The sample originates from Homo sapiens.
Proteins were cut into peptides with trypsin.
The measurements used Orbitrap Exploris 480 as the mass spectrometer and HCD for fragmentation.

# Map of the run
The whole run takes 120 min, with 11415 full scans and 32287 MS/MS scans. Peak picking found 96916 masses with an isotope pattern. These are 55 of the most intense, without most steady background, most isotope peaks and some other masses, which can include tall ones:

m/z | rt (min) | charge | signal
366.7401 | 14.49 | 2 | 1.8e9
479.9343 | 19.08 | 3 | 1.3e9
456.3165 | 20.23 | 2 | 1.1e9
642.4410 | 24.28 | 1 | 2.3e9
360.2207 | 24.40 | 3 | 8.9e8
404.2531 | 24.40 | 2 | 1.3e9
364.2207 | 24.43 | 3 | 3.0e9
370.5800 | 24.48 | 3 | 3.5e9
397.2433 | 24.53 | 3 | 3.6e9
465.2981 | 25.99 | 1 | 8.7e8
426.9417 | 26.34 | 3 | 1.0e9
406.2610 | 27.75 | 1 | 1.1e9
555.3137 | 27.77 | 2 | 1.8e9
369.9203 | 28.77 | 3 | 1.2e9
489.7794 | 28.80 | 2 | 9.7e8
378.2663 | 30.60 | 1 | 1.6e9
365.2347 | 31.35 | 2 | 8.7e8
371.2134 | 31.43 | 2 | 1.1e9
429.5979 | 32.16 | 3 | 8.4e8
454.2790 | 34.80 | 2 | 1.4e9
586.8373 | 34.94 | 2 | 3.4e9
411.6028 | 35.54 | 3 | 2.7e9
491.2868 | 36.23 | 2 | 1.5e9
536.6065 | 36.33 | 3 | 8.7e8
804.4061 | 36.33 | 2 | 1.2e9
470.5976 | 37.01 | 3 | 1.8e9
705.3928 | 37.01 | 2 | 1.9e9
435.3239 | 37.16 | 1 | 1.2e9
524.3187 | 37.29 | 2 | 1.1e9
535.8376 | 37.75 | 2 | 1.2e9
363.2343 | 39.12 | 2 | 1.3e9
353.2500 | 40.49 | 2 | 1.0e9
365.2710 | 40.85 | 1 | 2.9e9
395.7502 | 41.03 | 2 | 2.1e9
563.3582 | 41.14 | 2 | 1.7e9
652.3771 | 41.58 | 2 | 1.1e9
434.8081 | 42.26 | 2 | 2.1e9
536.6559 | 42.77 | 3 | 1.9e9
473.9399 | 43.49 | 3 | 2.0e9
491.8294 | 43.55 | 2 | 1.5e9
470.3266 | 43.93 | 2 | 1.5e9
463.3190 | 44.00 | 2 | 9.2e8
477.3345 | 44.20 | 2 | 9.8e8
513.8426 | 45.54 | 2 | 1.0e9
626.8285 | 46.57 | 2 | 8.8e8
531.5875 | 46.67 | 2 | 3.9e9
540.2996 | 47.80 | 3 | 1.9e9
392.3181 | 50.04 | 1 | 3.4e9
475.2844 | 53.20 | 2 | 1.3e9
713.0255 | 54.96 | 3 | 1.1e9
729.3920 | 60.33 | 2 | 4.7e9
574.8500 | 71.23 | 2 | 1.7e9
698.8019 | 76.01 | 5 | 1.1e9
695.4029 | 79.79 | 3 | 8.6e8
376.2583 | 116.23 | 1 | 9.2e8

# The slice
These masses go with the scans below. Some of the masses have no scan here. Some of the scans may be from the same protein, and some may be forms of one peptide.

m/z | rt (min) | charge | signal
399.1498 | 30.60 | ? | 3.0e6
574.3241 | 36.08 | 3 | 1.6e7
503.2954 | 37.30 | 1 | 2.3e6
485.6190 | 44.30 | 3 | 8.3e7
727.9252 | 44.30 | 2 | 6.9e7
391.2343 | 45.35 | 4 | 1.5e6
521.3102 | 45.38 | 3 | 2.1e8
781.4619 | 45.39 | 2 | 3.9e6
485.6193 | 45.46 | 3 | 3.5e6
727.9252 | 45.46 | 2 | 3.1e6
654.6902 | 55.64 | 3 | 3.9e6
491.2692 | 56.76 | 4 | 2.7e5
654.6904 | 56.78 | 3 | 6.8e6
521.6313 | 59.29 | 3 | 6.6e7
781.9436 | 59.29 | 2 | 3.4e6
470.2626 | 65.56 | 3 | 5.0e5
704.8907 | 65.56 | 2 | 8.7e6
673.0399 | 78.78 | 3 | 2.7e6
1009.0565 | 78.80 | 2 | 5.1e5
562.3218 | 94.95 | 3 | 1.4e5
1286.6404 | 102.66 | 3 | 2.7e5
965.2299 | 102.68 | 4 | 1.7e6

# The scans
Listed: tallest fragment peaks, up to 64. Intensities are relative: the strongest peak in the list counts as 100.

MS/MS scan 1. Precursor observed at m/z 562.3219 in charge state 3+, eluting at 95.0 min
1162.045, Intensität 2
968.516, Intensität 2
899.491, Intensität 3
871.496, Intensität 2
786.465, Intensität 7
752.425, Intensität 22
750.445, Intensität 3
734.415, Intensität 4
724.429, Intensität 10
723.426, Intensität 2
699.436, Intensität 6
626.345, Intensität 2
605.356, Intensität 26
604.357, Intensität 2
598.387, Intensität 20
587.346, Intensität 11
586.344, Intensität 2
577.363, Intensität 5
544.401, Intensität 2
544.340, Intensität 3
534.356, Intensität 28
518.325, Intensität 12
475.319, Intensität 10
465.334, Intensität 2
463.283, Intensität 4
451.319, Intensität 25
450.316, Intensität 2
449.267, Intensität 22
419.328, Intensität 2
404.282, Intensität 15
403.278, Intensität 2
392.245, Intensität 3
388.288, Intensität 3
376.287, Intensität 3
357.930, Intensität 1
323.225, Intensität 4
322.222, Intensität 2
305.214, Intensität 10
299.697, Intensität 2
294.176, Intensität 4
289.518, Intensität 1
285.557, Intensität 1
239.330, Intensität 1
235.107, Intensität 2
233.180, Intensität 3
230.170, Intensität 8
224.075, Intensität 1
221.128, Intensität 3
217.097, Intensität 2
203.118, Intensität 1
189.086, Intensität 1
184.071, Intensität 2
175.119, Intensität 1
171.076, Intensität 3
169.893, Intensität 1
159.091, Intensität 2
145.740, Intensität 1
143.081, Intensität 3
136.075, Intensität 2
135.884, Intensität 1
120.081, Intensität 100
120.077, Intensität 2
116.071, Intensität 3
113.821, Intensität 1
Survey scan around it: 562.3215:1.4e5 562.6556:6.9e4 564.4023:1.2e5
First choice: (+304.21)-VNSFFSTFK(+304.21)
Match confidence: 99%
Protein: Apolipoprotein A-IV (APOA4, P06727)
Annotation: 120.081 imm F, 171.076 int. ST-H2O, 189.086 int. ST, 217.097 int. SF-H2O, 235.107 int. SF, 299.697 y2++, 305.214 tag ion, 376.287 a1+, 404.282 b1+, 451.319 y1+, 518.325 b2+, 577.363 a3+, 587.346 b3-H2O+, 598.387 y2+, 605.356 b3+, 699.436 y3+, 724.429 a4+, 734.415 b4-H2O+, 752.425 b4+, 786.465 y4+, 871.496 a5+, 899.491 b5+, 968.516 b6-H2O+

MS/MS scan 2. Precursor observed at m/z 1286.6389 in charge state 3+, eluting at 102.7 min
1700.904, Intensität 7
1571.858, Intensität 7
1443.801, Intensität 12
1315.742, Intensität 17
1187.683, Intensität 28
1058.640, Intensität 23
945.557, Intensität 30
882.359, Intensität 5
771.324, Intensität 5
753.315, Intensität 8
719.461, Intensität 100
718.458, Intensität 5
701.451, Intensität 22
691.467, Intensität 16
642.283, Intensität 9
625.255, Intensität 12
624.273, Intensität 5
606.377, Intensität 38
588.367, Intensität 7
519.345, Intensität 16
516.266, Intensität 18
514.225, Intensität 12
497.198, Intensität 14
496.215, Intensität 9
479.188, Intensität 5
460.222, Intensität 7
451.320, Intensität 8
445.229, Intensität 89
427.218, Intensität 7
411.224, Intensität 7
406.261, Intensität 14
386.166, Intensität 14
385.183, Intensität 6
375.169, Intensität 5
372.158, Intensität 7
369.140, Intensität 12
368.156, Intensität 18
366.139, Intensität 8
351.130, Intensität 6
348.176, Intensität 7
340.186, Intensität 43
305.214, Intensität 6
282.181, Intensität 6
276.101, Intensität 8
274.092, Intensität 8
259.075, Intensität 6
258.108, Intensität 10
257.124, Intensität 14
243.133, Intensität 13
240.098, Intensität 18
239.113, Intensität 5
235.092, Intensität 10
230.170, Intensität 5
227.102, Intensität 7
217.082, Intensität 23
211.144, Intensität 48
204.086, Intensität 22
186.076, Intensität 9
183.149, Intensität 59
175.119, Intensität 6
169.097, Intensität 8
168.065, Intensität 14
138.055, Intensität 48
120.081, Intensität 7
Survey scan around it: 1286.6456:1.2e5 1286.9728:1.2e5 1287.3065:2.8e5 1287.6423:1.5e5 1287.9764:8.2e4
First choice: (+304.21)-TLSLPELEQQQEQQQEQQQEQVQM(+15.99)LAPLES
Match confidence: 99%
Protein: Apolipoprotein A-IV (APOA4, P06727)
Annotation: 169.097 int. AP, 183.149 int. LP-CO, 211.144 int. LP, 217.082 y2-H2O+, 227.102 int. PE, 235.092 y2+, 240.098 int. EQ-H2O, 243.133 int. EL, 257.124 int. QQ, 258.108 int. EQ, 276.101 int. QM(+15.99), 282.181 int. LAP, 305.214 tag ion, 340.186 int. LPE, 348.176 y3+, 368.156 int. EQQ-H2O, 375.169 int. VQM(+15.99), 385.183 int. QQQ, 386.166 int. EQQ, 406.261 b1+, 411.224 int. APLE, 427.218 y4-H2O+, 445.229 y4+, 460.222 int. QM(+15.99)LA, 514.225 int. EQQQ, 516.266 y5+, 519.345 b2+, 588.367 b3-H2O+, 606.377 b3+, 691.467 a4+, 701.451 b4-H2O+, 719.461 b4+, 945.557 b6+, 1058.640 b7+, 1187.683 b8+, 1315.742 b9+, 1443.801 b10+, 1571.858 b11+, 1700.904 b12+

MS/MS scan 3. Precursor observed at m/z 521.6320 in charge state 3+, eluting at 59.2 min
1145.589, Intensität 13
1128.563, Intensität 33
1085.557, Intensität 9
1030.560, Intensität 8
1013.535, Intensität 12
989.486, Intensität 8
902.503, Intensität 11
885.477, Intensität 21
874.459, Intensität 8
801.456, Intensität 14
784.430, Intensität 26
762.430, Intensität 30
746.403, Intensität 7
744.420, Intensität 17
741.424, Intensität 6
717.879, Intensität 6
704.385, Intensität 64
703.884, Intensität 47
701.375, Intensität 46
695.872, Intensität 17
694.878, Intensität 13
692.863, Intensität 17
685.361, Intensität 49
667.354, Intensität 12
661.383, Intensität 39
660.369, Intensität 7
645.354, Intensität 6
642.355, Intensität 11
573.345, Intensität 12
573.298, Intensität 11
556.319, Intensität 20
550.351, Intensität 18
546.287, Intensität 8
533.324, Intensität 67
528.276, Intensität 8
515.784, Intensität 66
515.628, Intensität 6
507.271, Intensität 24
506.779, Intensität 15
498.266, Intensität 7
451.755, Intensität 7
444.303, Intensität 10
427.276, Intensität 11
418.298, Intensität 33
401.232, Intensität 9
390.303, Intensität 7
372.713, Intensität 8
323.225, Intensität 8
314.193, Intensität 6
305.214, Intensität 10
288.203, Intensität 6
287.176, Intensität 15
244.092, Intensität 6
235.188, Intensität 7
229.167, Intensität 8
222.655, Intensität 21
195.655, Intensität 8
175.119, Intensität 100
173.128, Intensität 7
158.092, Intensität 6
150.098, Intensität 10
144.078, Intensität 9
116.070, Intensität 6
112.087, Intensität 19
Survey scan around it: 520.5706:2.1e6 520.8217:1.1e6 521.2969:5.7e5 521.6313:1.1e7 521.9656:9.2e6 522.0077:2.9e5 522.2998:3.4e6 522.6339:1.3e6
First choice: (+304.21)-IDQTVEELRR
Match confidence: 99%
Protein: Apolipoprotein A-IV (APOA4, P06727)
Annotation: 112.087 imm R-NH3, 158.092 y1-NH3+, 175.119 y1+, 222.655 y3++, 244.092 int. DQ, 287.176 y4++, 305.214 tag ion, 314.193 y2-NH3+, 390.303 a1+, 401.232 y6++, 418.298 b1+, 427.276 y3-NH3+, 444.303 y3+, 451.755 y7++, 506.779 y8-H2O++, 507.271 y8-NH3++, 515.628 precursor-H2O+++, 515.784 y8++, 528.276 int. EELR, 533.324 b2+, 556.319 y4-NH3+, 573.298 y9++, 573.345 y4+, 661.383 b3+, 685.361 y5-NH3+, 744.420 b4-H2O+, 762.430 b4+, 784.430 y6-NH3+, 801.456 y6+, 885.477 y7-NH3+, 902.503 y7+, 1013.535 y8-NH3+, 1030.560 y8+, 1128.563 y9-NH3+, 1145.589 y9+

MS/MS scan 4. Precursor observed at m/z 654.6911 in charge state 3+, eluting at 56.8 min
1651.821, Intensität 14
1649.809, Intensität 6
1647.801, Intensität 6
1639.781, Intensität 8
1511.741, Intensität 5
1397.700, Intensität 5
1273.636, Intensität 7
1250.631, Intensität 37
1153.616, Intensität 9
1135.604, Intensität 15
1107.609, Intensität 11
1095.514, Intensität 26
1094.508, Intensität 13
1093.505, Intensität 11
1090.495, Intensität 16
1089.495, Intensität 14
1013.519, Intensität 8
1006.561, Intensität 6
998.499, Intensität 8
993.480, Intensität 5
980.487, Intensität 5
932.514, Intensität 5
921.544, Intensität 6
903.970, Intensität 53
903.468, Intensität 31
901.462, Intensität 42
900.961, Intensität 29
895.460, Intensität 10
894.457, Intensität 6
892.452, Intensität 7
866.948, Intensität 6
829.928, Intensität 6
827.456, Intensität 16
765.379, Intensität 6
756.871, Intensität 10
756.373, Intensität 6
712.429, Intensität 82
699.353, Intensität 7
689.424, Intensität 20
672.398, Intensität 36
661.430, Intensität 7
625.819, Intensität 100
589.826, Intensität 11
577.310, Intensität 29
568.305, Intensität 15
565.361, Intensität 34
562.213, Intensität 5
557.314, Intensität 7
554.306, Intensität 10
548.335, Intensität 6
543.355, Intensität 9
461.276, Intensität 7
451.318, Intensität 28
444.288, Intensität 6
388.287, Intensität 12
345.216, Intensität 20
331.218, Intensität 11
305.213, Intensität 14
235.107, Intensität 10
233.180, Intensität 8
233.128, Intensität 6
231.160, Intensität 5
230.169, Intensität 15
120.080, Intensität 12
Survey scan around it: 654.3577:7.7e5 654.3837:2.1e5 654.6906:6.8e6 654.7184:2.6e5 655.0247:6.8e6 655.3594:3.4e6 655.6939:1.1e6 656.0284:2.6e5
First choice: (+304.21)-RVEPYGEN(+0.98)FNK(+304.21)
Match confidence: 99%
Protein: Apolipoprotein A-IV (APOA4, P06727)
Annotation: 120.080 imm F, 231.160 b1++, 305.213 tag ion, 345.216 b3++, 451.318 y1+, 543.355 b2-NH3+, 548.335 y2-NH3+, 562.213 int. PYGEN(+0.98), 565.361 y2+, 568.305 b7++, 625.819 b8++, 661.430 a3+, 672.398 b3-NH3+, 689.424 b3+, 699.353 b9++, 712.429 y3+, 756.373 b10++, 756.871 b10++ 13C, 827.456 y4+, 932.514 b5-NH3+, 1006.561 b6+, 1013.519 y6+, 1107.609 a7+, 1135.604 b7+, 1250.631 b8+, 1273.636 y8+, 1397.700 b9+, 1511.741 b10+

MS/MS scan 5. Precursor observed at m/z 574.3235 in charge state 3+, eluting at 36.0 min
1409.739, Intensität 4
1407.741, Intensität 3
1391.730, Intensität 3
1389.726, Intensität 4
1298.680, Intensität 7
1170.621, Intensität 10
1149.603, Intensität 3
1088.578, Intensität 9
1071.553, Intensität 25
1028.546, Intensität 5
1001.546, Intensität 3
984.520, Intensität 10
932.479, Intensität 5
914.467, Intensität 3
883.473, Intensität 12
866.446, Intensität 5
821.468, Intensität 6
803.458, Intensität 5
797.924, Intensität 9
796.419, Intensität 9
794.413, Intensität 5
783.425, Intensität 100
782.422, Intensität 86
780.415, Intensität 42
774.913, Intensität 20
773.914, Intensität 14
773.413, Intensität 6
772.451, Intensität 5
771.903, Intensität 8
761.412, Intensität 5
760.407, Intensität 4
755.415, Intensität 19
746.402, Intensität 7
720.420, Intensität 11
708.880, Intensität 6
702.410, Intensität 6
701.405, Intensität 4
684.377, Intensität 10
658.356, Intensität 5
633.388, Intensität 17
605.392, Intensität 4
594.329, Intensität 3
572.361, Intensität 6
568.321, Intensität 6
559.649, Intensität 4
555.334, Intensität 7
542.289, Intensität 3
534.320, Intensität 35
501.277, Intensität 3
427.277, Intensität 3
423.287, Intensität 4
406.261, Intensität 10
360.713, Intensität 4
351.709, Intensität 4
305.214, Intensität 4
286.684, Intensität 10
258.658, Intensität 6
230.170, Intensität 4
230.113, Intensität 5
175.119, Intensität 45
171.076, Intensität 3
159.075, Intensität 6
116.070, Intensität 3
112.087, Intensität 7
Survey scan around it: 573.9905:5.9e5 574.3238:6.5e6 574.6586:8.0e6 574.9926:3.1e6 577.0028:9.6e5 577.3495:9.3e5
First choice: (+304.21)-TQVSTQAEQLRR
Match confidence: 99%
Protein: Apolipoprotein A-IV (APOA4, P06727)
Annotation: 112.087 imm R-NH3, 175.119 y1+, 230.113 int. TQ, 286.684 y4++, 305.214 tag ion, 406.261 b1+, 427.277 y3-NH3+, 501.277 y8++, 534.320 b2+, 555.334 y4-NH3+, 568.321 precursor-H2O+++, 572.361 y4+, 594.329 y10++, 605.392 a3+, 633.388 b3+, 658.356 y11++, 684.377 y5-NH3+, 701.405 y5+, 702.410 b4-H2O+, 720.420 b4+, 755.415 y6-NH3+, 803.458 b5-H2O+, 821.468 b5+, 883.473 y7-NH3+, 984.520 y8-NH3+, 1001.546 y8+, 1071.553 y9-NH3+, 1088.578 y9+, 1149.603 b8+, 1170.621 y10-NH3+, 1298.680 y11-NH3+

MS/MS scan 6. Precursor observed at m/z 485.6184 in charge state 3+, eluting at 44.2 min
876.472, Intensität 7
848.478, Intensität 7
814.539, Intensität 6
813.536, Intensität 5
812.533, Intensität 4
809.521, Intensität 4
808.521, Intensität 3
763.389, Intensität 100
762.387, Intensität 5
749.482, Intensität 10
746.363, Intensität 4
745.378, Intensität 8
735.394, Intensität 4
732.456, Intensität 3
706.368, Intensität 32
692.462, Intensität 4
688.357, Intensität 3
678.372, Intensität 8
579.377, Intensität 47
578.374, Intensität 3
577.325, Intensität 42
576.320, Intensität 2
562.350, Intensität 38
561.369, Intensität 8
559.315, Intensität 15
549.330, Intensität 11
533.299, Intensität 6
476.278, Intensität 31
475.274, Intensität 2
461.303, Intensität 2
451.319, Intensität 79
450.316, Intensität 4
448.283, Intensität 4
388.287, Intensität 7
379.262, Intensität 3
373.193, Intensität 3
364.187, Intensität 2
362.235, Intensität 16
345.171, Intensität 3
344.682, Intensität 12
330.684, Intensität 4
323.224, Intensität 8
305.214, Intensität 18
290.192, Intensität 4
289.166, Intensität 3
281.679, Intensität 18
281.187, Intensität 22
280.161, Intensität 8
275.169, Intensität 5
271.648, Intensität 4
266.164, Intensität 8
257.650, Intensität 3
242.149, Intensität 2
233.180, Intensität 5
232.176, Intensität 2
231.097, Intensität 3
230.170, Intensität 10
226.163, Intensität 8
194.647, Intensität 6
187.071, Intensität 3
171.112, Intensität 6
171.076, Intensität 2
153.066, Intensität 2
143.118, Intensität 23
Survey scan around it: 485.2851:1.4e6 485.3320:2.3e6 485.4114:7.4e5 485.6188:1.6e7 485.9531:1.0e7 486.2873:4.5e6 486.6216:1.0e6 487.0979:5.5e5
First choice: (+304.21)-GNTEGLQK(+304.21)
Match confidence: 99%
Protein: Apolipoprotein A-IV (APOA4, P06727)
Annotation: 143.118 int. GL-CO, 171.112 int. GL, 187.071 int. EG, 226.163 y1++, 231.097 int. TE, 242.149 int. LQ, 281.679 y2-NH3++, 290.192 y2++, 305.214 tag ion, 362.235 b1+, 448.283 a2+, 451.319 y1+, 476.278 b2+, 549.330 a3+, 559.315 b3-H2O+, 561.369 y2-H2O+, 562.350 y2-NH3+, 577.325 b3+, 579.377 y2+, 678.372 a4+, 688.357 b4-H2O+, 692.462 y3+, 706.368 b4+, 732.456 y4-NH3+, 735.394 a5+, 745.378 b5-H2O+, 746.363 b5-NH3+, 749.482 y4+, 763.389 b5+, 848.478 a6+, 876.472 b6+

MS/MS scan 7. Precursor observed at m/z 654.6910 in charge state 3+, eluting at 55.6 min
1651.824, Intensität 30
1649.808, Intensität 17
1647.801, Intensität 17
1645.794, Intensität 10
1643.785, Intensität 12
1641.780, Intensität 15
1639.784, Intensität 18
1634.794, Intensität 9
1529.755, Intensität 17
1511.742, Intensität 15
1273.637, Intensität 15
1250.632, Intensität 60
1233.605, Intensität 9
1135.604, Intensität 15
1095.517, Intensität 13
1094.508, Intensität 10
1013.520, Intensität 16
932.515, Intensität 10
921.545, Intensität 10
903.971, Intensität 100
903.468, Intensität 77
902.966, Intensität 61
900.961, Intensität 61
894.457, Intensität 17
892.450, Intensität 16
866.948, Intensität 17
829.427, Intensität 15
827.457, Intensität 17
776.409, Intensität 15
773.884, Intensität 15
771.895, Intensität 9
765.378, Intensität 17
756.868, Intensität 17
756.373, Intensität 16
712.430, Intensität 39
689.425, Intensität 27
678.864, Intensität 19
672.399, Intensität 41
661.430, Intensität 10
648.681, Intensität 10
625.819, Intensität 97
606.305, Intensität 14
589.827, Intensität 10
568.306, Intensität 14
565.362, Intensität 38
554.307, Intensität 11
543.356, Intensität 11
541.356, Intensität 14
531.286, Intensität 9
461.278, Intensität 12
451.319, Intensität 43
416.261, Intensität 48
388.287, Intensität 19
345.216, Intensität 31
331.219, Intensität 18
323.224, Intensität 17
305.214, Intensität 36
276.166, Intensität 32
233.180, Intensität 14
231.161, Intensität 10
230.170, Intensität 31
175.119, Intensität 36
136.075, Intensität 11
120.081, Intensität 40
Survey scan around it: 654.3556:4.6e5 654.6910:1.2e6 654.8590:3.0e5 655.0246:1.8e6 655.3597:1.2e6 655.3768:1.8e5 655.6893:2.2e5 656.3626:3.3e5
The same precursor as scan 4. Recurring here: scan 4's b10+, b10++, y1+, y2+, y3+, y4+, y6+ and y8+.
First choice: (+304.21)-RVEPYGEN(+0.98)FNK(+304.21)
Match confidence: 99%
Protein: Apolipoprotein A-IV (APOA4, P06727)
Annotation: 120.081 imm F, 136.075 imm Y, 231.161 b1++, 305.214 tag ion, 345.216 b3++, 451.319 y1+, 543.356 b2-NH3+, 565.362 y2+, 568.306 b7++, 625.819 b8++, 648.681 precursor-H2O+++, 661.430 a3+, 672.399 b3-NH3+, 689.425 b3+, 712.430 y3+, 756.373 b10++, 756.868 b10++ 13C, 827.457 y4+, 932.515 b5-NH3+, 1013.520 y6+, 1135.604 b7+, 1233.605 b8-NH3+, 1250.632 b8+, 1273.637 y8+, 1511.742 b10+

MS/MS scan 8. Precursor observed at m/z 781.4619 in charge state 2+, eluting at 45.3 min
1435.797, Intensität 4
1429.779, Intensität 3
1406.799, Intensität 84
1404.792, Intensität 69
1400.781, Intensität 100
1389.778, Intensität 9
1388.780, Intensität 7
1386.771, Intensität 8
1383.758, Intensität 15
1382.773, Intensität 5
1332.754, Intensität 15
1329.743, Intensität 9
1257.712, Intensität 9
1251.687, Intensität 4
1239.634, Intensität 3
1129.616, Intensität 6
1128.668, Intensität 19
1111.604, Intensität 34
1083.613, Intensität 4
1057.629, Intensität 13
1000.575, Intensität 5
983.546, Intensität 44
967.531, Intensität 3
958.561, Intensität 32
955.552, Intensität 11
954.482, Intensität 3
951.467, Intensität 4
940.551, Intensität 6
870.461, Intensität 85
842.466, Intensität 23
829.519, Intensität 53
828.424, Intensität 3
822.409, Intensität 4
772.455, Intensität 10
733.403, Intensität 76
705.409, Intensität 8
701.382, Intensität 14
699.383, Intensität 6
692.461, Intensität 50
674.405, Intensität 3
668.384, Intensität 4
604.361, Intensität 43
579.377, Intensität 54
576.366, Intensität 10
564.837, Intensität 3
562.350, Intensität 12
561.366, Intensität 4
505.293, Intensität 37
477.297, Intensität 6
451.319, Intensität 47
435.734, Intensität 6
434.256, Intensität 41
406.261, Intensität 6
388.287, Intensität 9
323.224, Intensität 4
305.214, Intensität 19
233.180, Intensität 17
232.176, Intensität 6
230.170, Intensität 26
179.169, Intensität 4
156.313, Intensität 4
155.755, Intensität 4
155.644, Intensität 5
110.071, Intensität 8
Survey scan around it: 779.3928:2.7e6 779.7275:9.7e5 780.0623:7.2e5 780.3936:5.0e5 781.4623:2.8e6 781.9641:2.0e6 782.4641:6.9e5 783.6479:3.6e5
First choice: (+304.21)-EAVEHLQK(+304.21)
Match confidence: 99%
Protein: Apolipoprotein A-IV (APOA4, P06727)
Annotation: 110.071 imm H, 305.214 tag ion, 406.261 a1+, 434.256 b1+, 435.734 b5++, 451.319 y1+, 477.297 a2+, 505.293 b2+, 561.366 y2-H2O+, 562.350 y2-NH3+, 564.837 y7++, 576.366 a3+, 579.377 y2+, 604.361 b3+, 692.461 y3+, 705.409 a4+, 733.403 b4+, 772.455 precursor-H2O++, 829.519 y4+, 842.466 a5+, 870.461 b5+, 940.551 y5-H2O+, 955.552 a6+, 958.561 y5+, 983.546 b6+, 1057.629 y6+, 1083.613 a7+, 1111.604 b7+, 1128.668 y7+

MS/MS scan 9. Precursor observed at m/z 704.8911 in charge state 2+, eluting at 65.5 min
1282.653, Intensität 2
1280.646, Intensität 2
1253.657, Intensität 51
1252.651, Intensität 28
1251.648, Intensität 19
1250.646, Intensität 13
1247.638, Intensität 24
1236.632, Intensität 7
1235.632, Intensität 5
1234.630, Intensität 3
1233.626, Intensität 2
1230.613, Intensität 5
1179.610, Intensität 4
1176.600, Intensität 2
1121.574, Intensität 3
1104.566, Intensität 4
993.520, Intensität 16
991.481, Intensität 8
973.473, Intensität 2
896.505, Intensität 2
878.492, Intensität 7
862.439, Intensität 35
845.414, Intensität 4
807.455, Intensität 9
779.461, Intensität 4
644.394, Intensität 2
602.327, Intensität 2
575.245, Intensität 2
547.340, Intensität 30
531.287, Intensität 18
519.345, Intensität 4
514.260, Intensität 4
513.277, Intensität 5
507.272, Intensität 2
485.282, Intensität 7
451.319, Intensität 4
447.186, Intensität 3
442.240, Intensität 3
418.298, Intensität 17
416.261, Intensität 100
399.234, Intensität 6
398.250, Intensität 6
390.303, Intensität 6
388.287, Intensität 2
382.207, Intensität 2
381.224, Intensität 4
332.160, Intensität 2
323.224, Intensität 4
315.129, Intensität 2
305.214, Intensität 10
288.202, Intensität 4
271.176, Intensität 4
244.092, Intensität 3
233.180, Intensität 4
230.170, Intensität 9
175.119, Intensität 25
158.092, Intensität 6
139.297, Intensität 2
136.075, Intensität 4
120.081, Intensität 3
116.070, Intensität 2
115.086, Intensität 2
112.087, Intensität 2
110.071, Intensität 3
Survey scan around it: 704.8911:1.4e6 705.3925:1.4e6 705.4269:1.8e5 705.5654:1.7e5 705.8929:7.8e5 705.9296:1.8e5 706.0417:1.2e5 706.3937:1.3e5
First choice: (+304.21)-LEPYADQLR
Match confidence: 99%
Protein: Apolipoprotein A-IV (APOA4, P06727)
Annotation: 112.087 imm R-NH3, 136.075 imm Y, 158.092 y1-NH3+, 175.119 y1+, 244.092 int. DQ, 271.176 y2-NH3+, 288.202 y2+, 305.214 tag ion, 315.129 int. ADQ, 332.160 int. PYA, 390.303 a1+, 398.250 y3-H2O+, 399.234 y3-NH3+, 416.261 y3+, 418.298 b1+, 447.186 int. PYAD, 513.277 y4-H2O+, 514.260 y4-NH3+, 519.345 a2+, 531.287 y4+, 547.340 b2+, 575.245 int. PYADQ, 602.327 y5+, 644.394 b3+, 779.461 a4+, 807.455 b4+, 845.414 y7-NH3+, 862.439 y7+, 878.492 b5+, 973.473 y8-H2O+, 991.481 y8+, 993.520 b6+, 1121.574 b7+

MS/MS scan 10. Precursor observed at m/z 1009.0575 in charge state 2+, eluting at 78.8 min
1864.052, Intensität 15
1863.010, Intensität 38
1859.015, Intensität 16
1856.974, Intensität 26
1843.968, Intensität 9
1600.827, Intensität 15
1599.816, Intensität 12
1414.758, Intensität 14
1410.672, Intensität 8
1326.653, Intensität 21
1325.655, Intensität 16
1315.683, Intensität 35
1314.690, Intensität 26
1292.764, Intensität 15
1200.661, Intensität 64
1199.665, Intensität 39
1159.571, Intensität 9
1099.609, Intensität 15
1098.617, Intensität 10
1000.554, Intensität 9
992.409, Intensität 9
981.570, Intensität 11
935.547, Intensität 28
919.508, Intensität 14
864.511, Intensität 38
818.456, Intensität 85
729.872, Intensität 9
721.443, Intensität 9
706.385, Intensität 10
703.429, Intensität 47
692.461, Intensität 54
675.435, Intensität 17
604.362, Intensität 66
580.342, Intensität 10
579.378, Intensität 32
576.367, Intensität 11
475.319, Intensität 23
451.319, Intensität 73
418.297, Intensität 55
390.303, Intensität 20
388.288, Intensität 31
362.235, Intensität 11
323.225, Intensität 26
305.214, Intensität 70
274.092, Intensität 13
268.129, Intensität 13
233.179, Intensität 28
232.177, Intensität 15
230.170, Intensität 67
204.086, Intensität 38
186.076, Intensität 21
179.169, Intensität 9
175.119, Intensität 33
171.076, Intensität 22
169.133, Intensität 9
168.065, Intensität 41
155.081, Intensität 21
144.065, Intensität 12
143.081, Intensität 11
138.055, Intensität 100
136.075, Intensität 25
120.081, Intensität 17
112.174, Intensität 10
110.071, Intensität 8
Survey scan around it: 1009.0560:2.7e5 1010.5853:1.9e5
First choice: (+304.21)-LGEVN(+0.98)TYAGDLQK(+304.21)
Match confidence: 99%
Protein: Apolipoprotein A-IV (APOA4, P06727)
Annotation: 136.075 imm Y, 305.214 tag ion, 390.303 a1+, 418.297 b1+, 451.319 y1+, 475.319 b2+, 576.367 a3+, 579.378 y2+, 604.362 b3+, 675.435 y3-NH3+, 692.461 y3+, 703.429 b4+, 818.456 b5+, 864.511 y5+, 919.508 b6+, 935.547 y6+, 1098.617 y7+, 1199.665 y8+, 1314.690 y9+, 1315.683 y9+ 13C, 1325.655 b10+, 1326.653 b10+ 13C, 1599.816 y12+, 1600.827 y12+ 13C

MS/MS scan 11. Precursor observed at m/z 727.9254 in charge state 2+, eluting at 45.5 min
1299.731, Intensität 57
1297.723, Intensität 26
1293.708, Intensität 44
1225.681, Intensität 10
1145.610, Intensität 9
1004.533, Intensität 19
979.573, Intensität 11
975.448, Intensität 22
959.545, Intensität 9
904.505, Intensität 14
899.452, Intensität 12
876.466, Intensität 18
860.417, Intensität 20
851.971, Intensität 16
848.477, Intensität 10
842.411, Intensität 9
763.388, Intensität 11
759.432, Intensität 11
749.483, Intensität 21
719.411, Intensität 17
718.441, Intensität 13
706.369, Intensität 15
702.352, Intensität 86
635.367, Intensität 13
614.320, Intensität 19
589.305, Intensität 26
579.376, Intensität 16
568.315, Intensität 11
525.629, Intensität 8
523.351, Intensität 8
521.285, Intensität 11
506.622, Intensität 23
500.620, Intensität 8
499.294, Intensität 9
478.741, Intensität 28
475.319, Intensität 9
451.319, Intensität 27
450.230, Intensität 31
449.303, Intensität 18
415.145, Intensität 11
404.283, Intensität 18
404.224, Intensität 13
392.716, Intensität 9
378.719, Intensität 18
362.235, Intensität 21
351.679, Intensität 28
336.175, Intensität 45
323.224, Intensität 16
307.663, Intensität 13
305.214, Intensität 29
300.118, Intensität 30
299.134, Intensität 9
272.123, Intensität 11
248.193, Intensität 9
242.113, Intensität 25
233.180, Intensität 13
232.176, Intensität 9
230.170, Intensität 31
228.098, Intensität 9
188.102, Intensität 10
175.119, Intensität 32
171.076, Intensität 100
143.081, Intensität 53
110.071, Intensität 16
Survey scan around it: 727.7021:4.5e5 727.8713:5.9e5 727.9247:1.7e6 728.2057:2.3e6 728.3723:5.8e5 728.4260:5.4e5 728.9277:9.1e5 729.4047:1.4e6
The same neutral mass as scan 6, at another charge. The peaks in common include scan 6's b1+, b4+, b5+, b6+, y1+, y2+ and y4+.
First choice: (+304.21)-GNTEGLQK(+304.21)
Match confidence: 90%
Protein: Apolipoprotein A-IV (APOA4, P06727)
Annotation: 305.214 tag ion, 362.235 b1+, 451.319 y1+, 579.376 y2+, 706.369 b4+, 719.411 precursor-NH3++, 749.483 y4+, 763.388 b5+, 848.477 a6+, 876.466 b6+, 979.573 y6+, 1004.533 b7+

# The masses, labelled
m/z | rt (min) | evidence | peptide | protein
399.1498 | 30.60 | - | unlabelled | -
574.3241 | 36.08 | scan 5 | (+304.21)-TQVSTQAEQLRR | APOA4
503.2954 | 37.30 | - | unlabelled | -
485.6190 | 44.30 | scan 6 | (+304.21)-GNTEGLQK(+304.21) | APOA4
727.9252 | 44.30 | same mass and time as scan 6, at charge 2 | (+304.21)-GNTEGLQK(+304.21) | APOA4
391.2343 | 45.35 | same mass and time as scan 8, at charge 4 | (+304.21)-EAVEHLQK(+304.21) | APOA4
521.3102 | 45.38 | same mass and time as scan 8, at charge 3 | (+304.21)-EAVEHLQK(+304.21) | APOA4
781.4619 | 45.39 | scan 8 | (+304.21)-EAVEHLQK(+304.21) | APOA4
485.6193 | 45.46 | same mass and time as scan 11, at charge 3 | (+304.21)-GNTEGLQK(+304.21) | APOA4
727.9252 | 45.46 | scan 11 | (+304.21)-GNTEGLQK(+304.21) | APOA4
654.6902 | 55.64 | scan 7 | (+304.21)-RVEPYGEN(+0.98)FNK(+304.21) | APOA4
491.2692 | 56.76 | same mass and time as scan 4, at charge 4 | (+304.21)-RVEPYGEN(+0.98)FNK(+304.21) | APOA4
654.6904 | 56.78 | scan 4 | (+304.21)-RVEPYGEN(+0.98)FNK(+304.21) | APOA4
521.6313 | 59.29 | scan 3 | (+304.21)-IDQTVEELRR | APOA4
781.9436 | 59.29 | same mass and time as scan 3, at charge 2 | (+304.21)-IDQTVEELRR | APOA4
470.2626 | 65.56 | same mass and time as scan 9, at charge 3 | (+304.21)-LEPYADQLR | APOA4
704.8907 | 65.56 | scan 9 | (+304.21)-LEPYADQLR | APOA4
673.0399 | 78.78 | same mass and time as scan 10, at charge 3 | (+304.21)-LGEVN(+0.98)TYAGDLQK(+304.21) | APOA4
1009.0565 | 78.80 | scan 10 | (+304.21)-LGEVN(+0.98)TYAGDLQK(+304.21) | APOA4
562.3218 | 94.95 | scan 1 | (+304.21)-VNSFFSTFK(+304.21) | APOA4
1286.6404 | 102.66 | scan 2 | (+304.21)-TLSLPELEQQQEQQQEQQQEQVQM(+15.99)LAPLES | APOA4
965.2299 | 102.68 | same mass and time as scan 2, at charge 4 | (+304.21)-TLSLPELEQQQEQQQEQQQEQVQM(+15.99)LAPLES | APOA4

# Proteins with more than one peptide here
- Scans 1, 2, 3, 4, 5, 6, 7, 8, 9, 10 and 11: 9 peptides of Apolipoprotein A-IV (APOA4, P06727). These scans cover residues 44-51, 66-78, 135-155, 212-221, 280-287, 306-316, 351-359 and 367-396 of its 396 residues.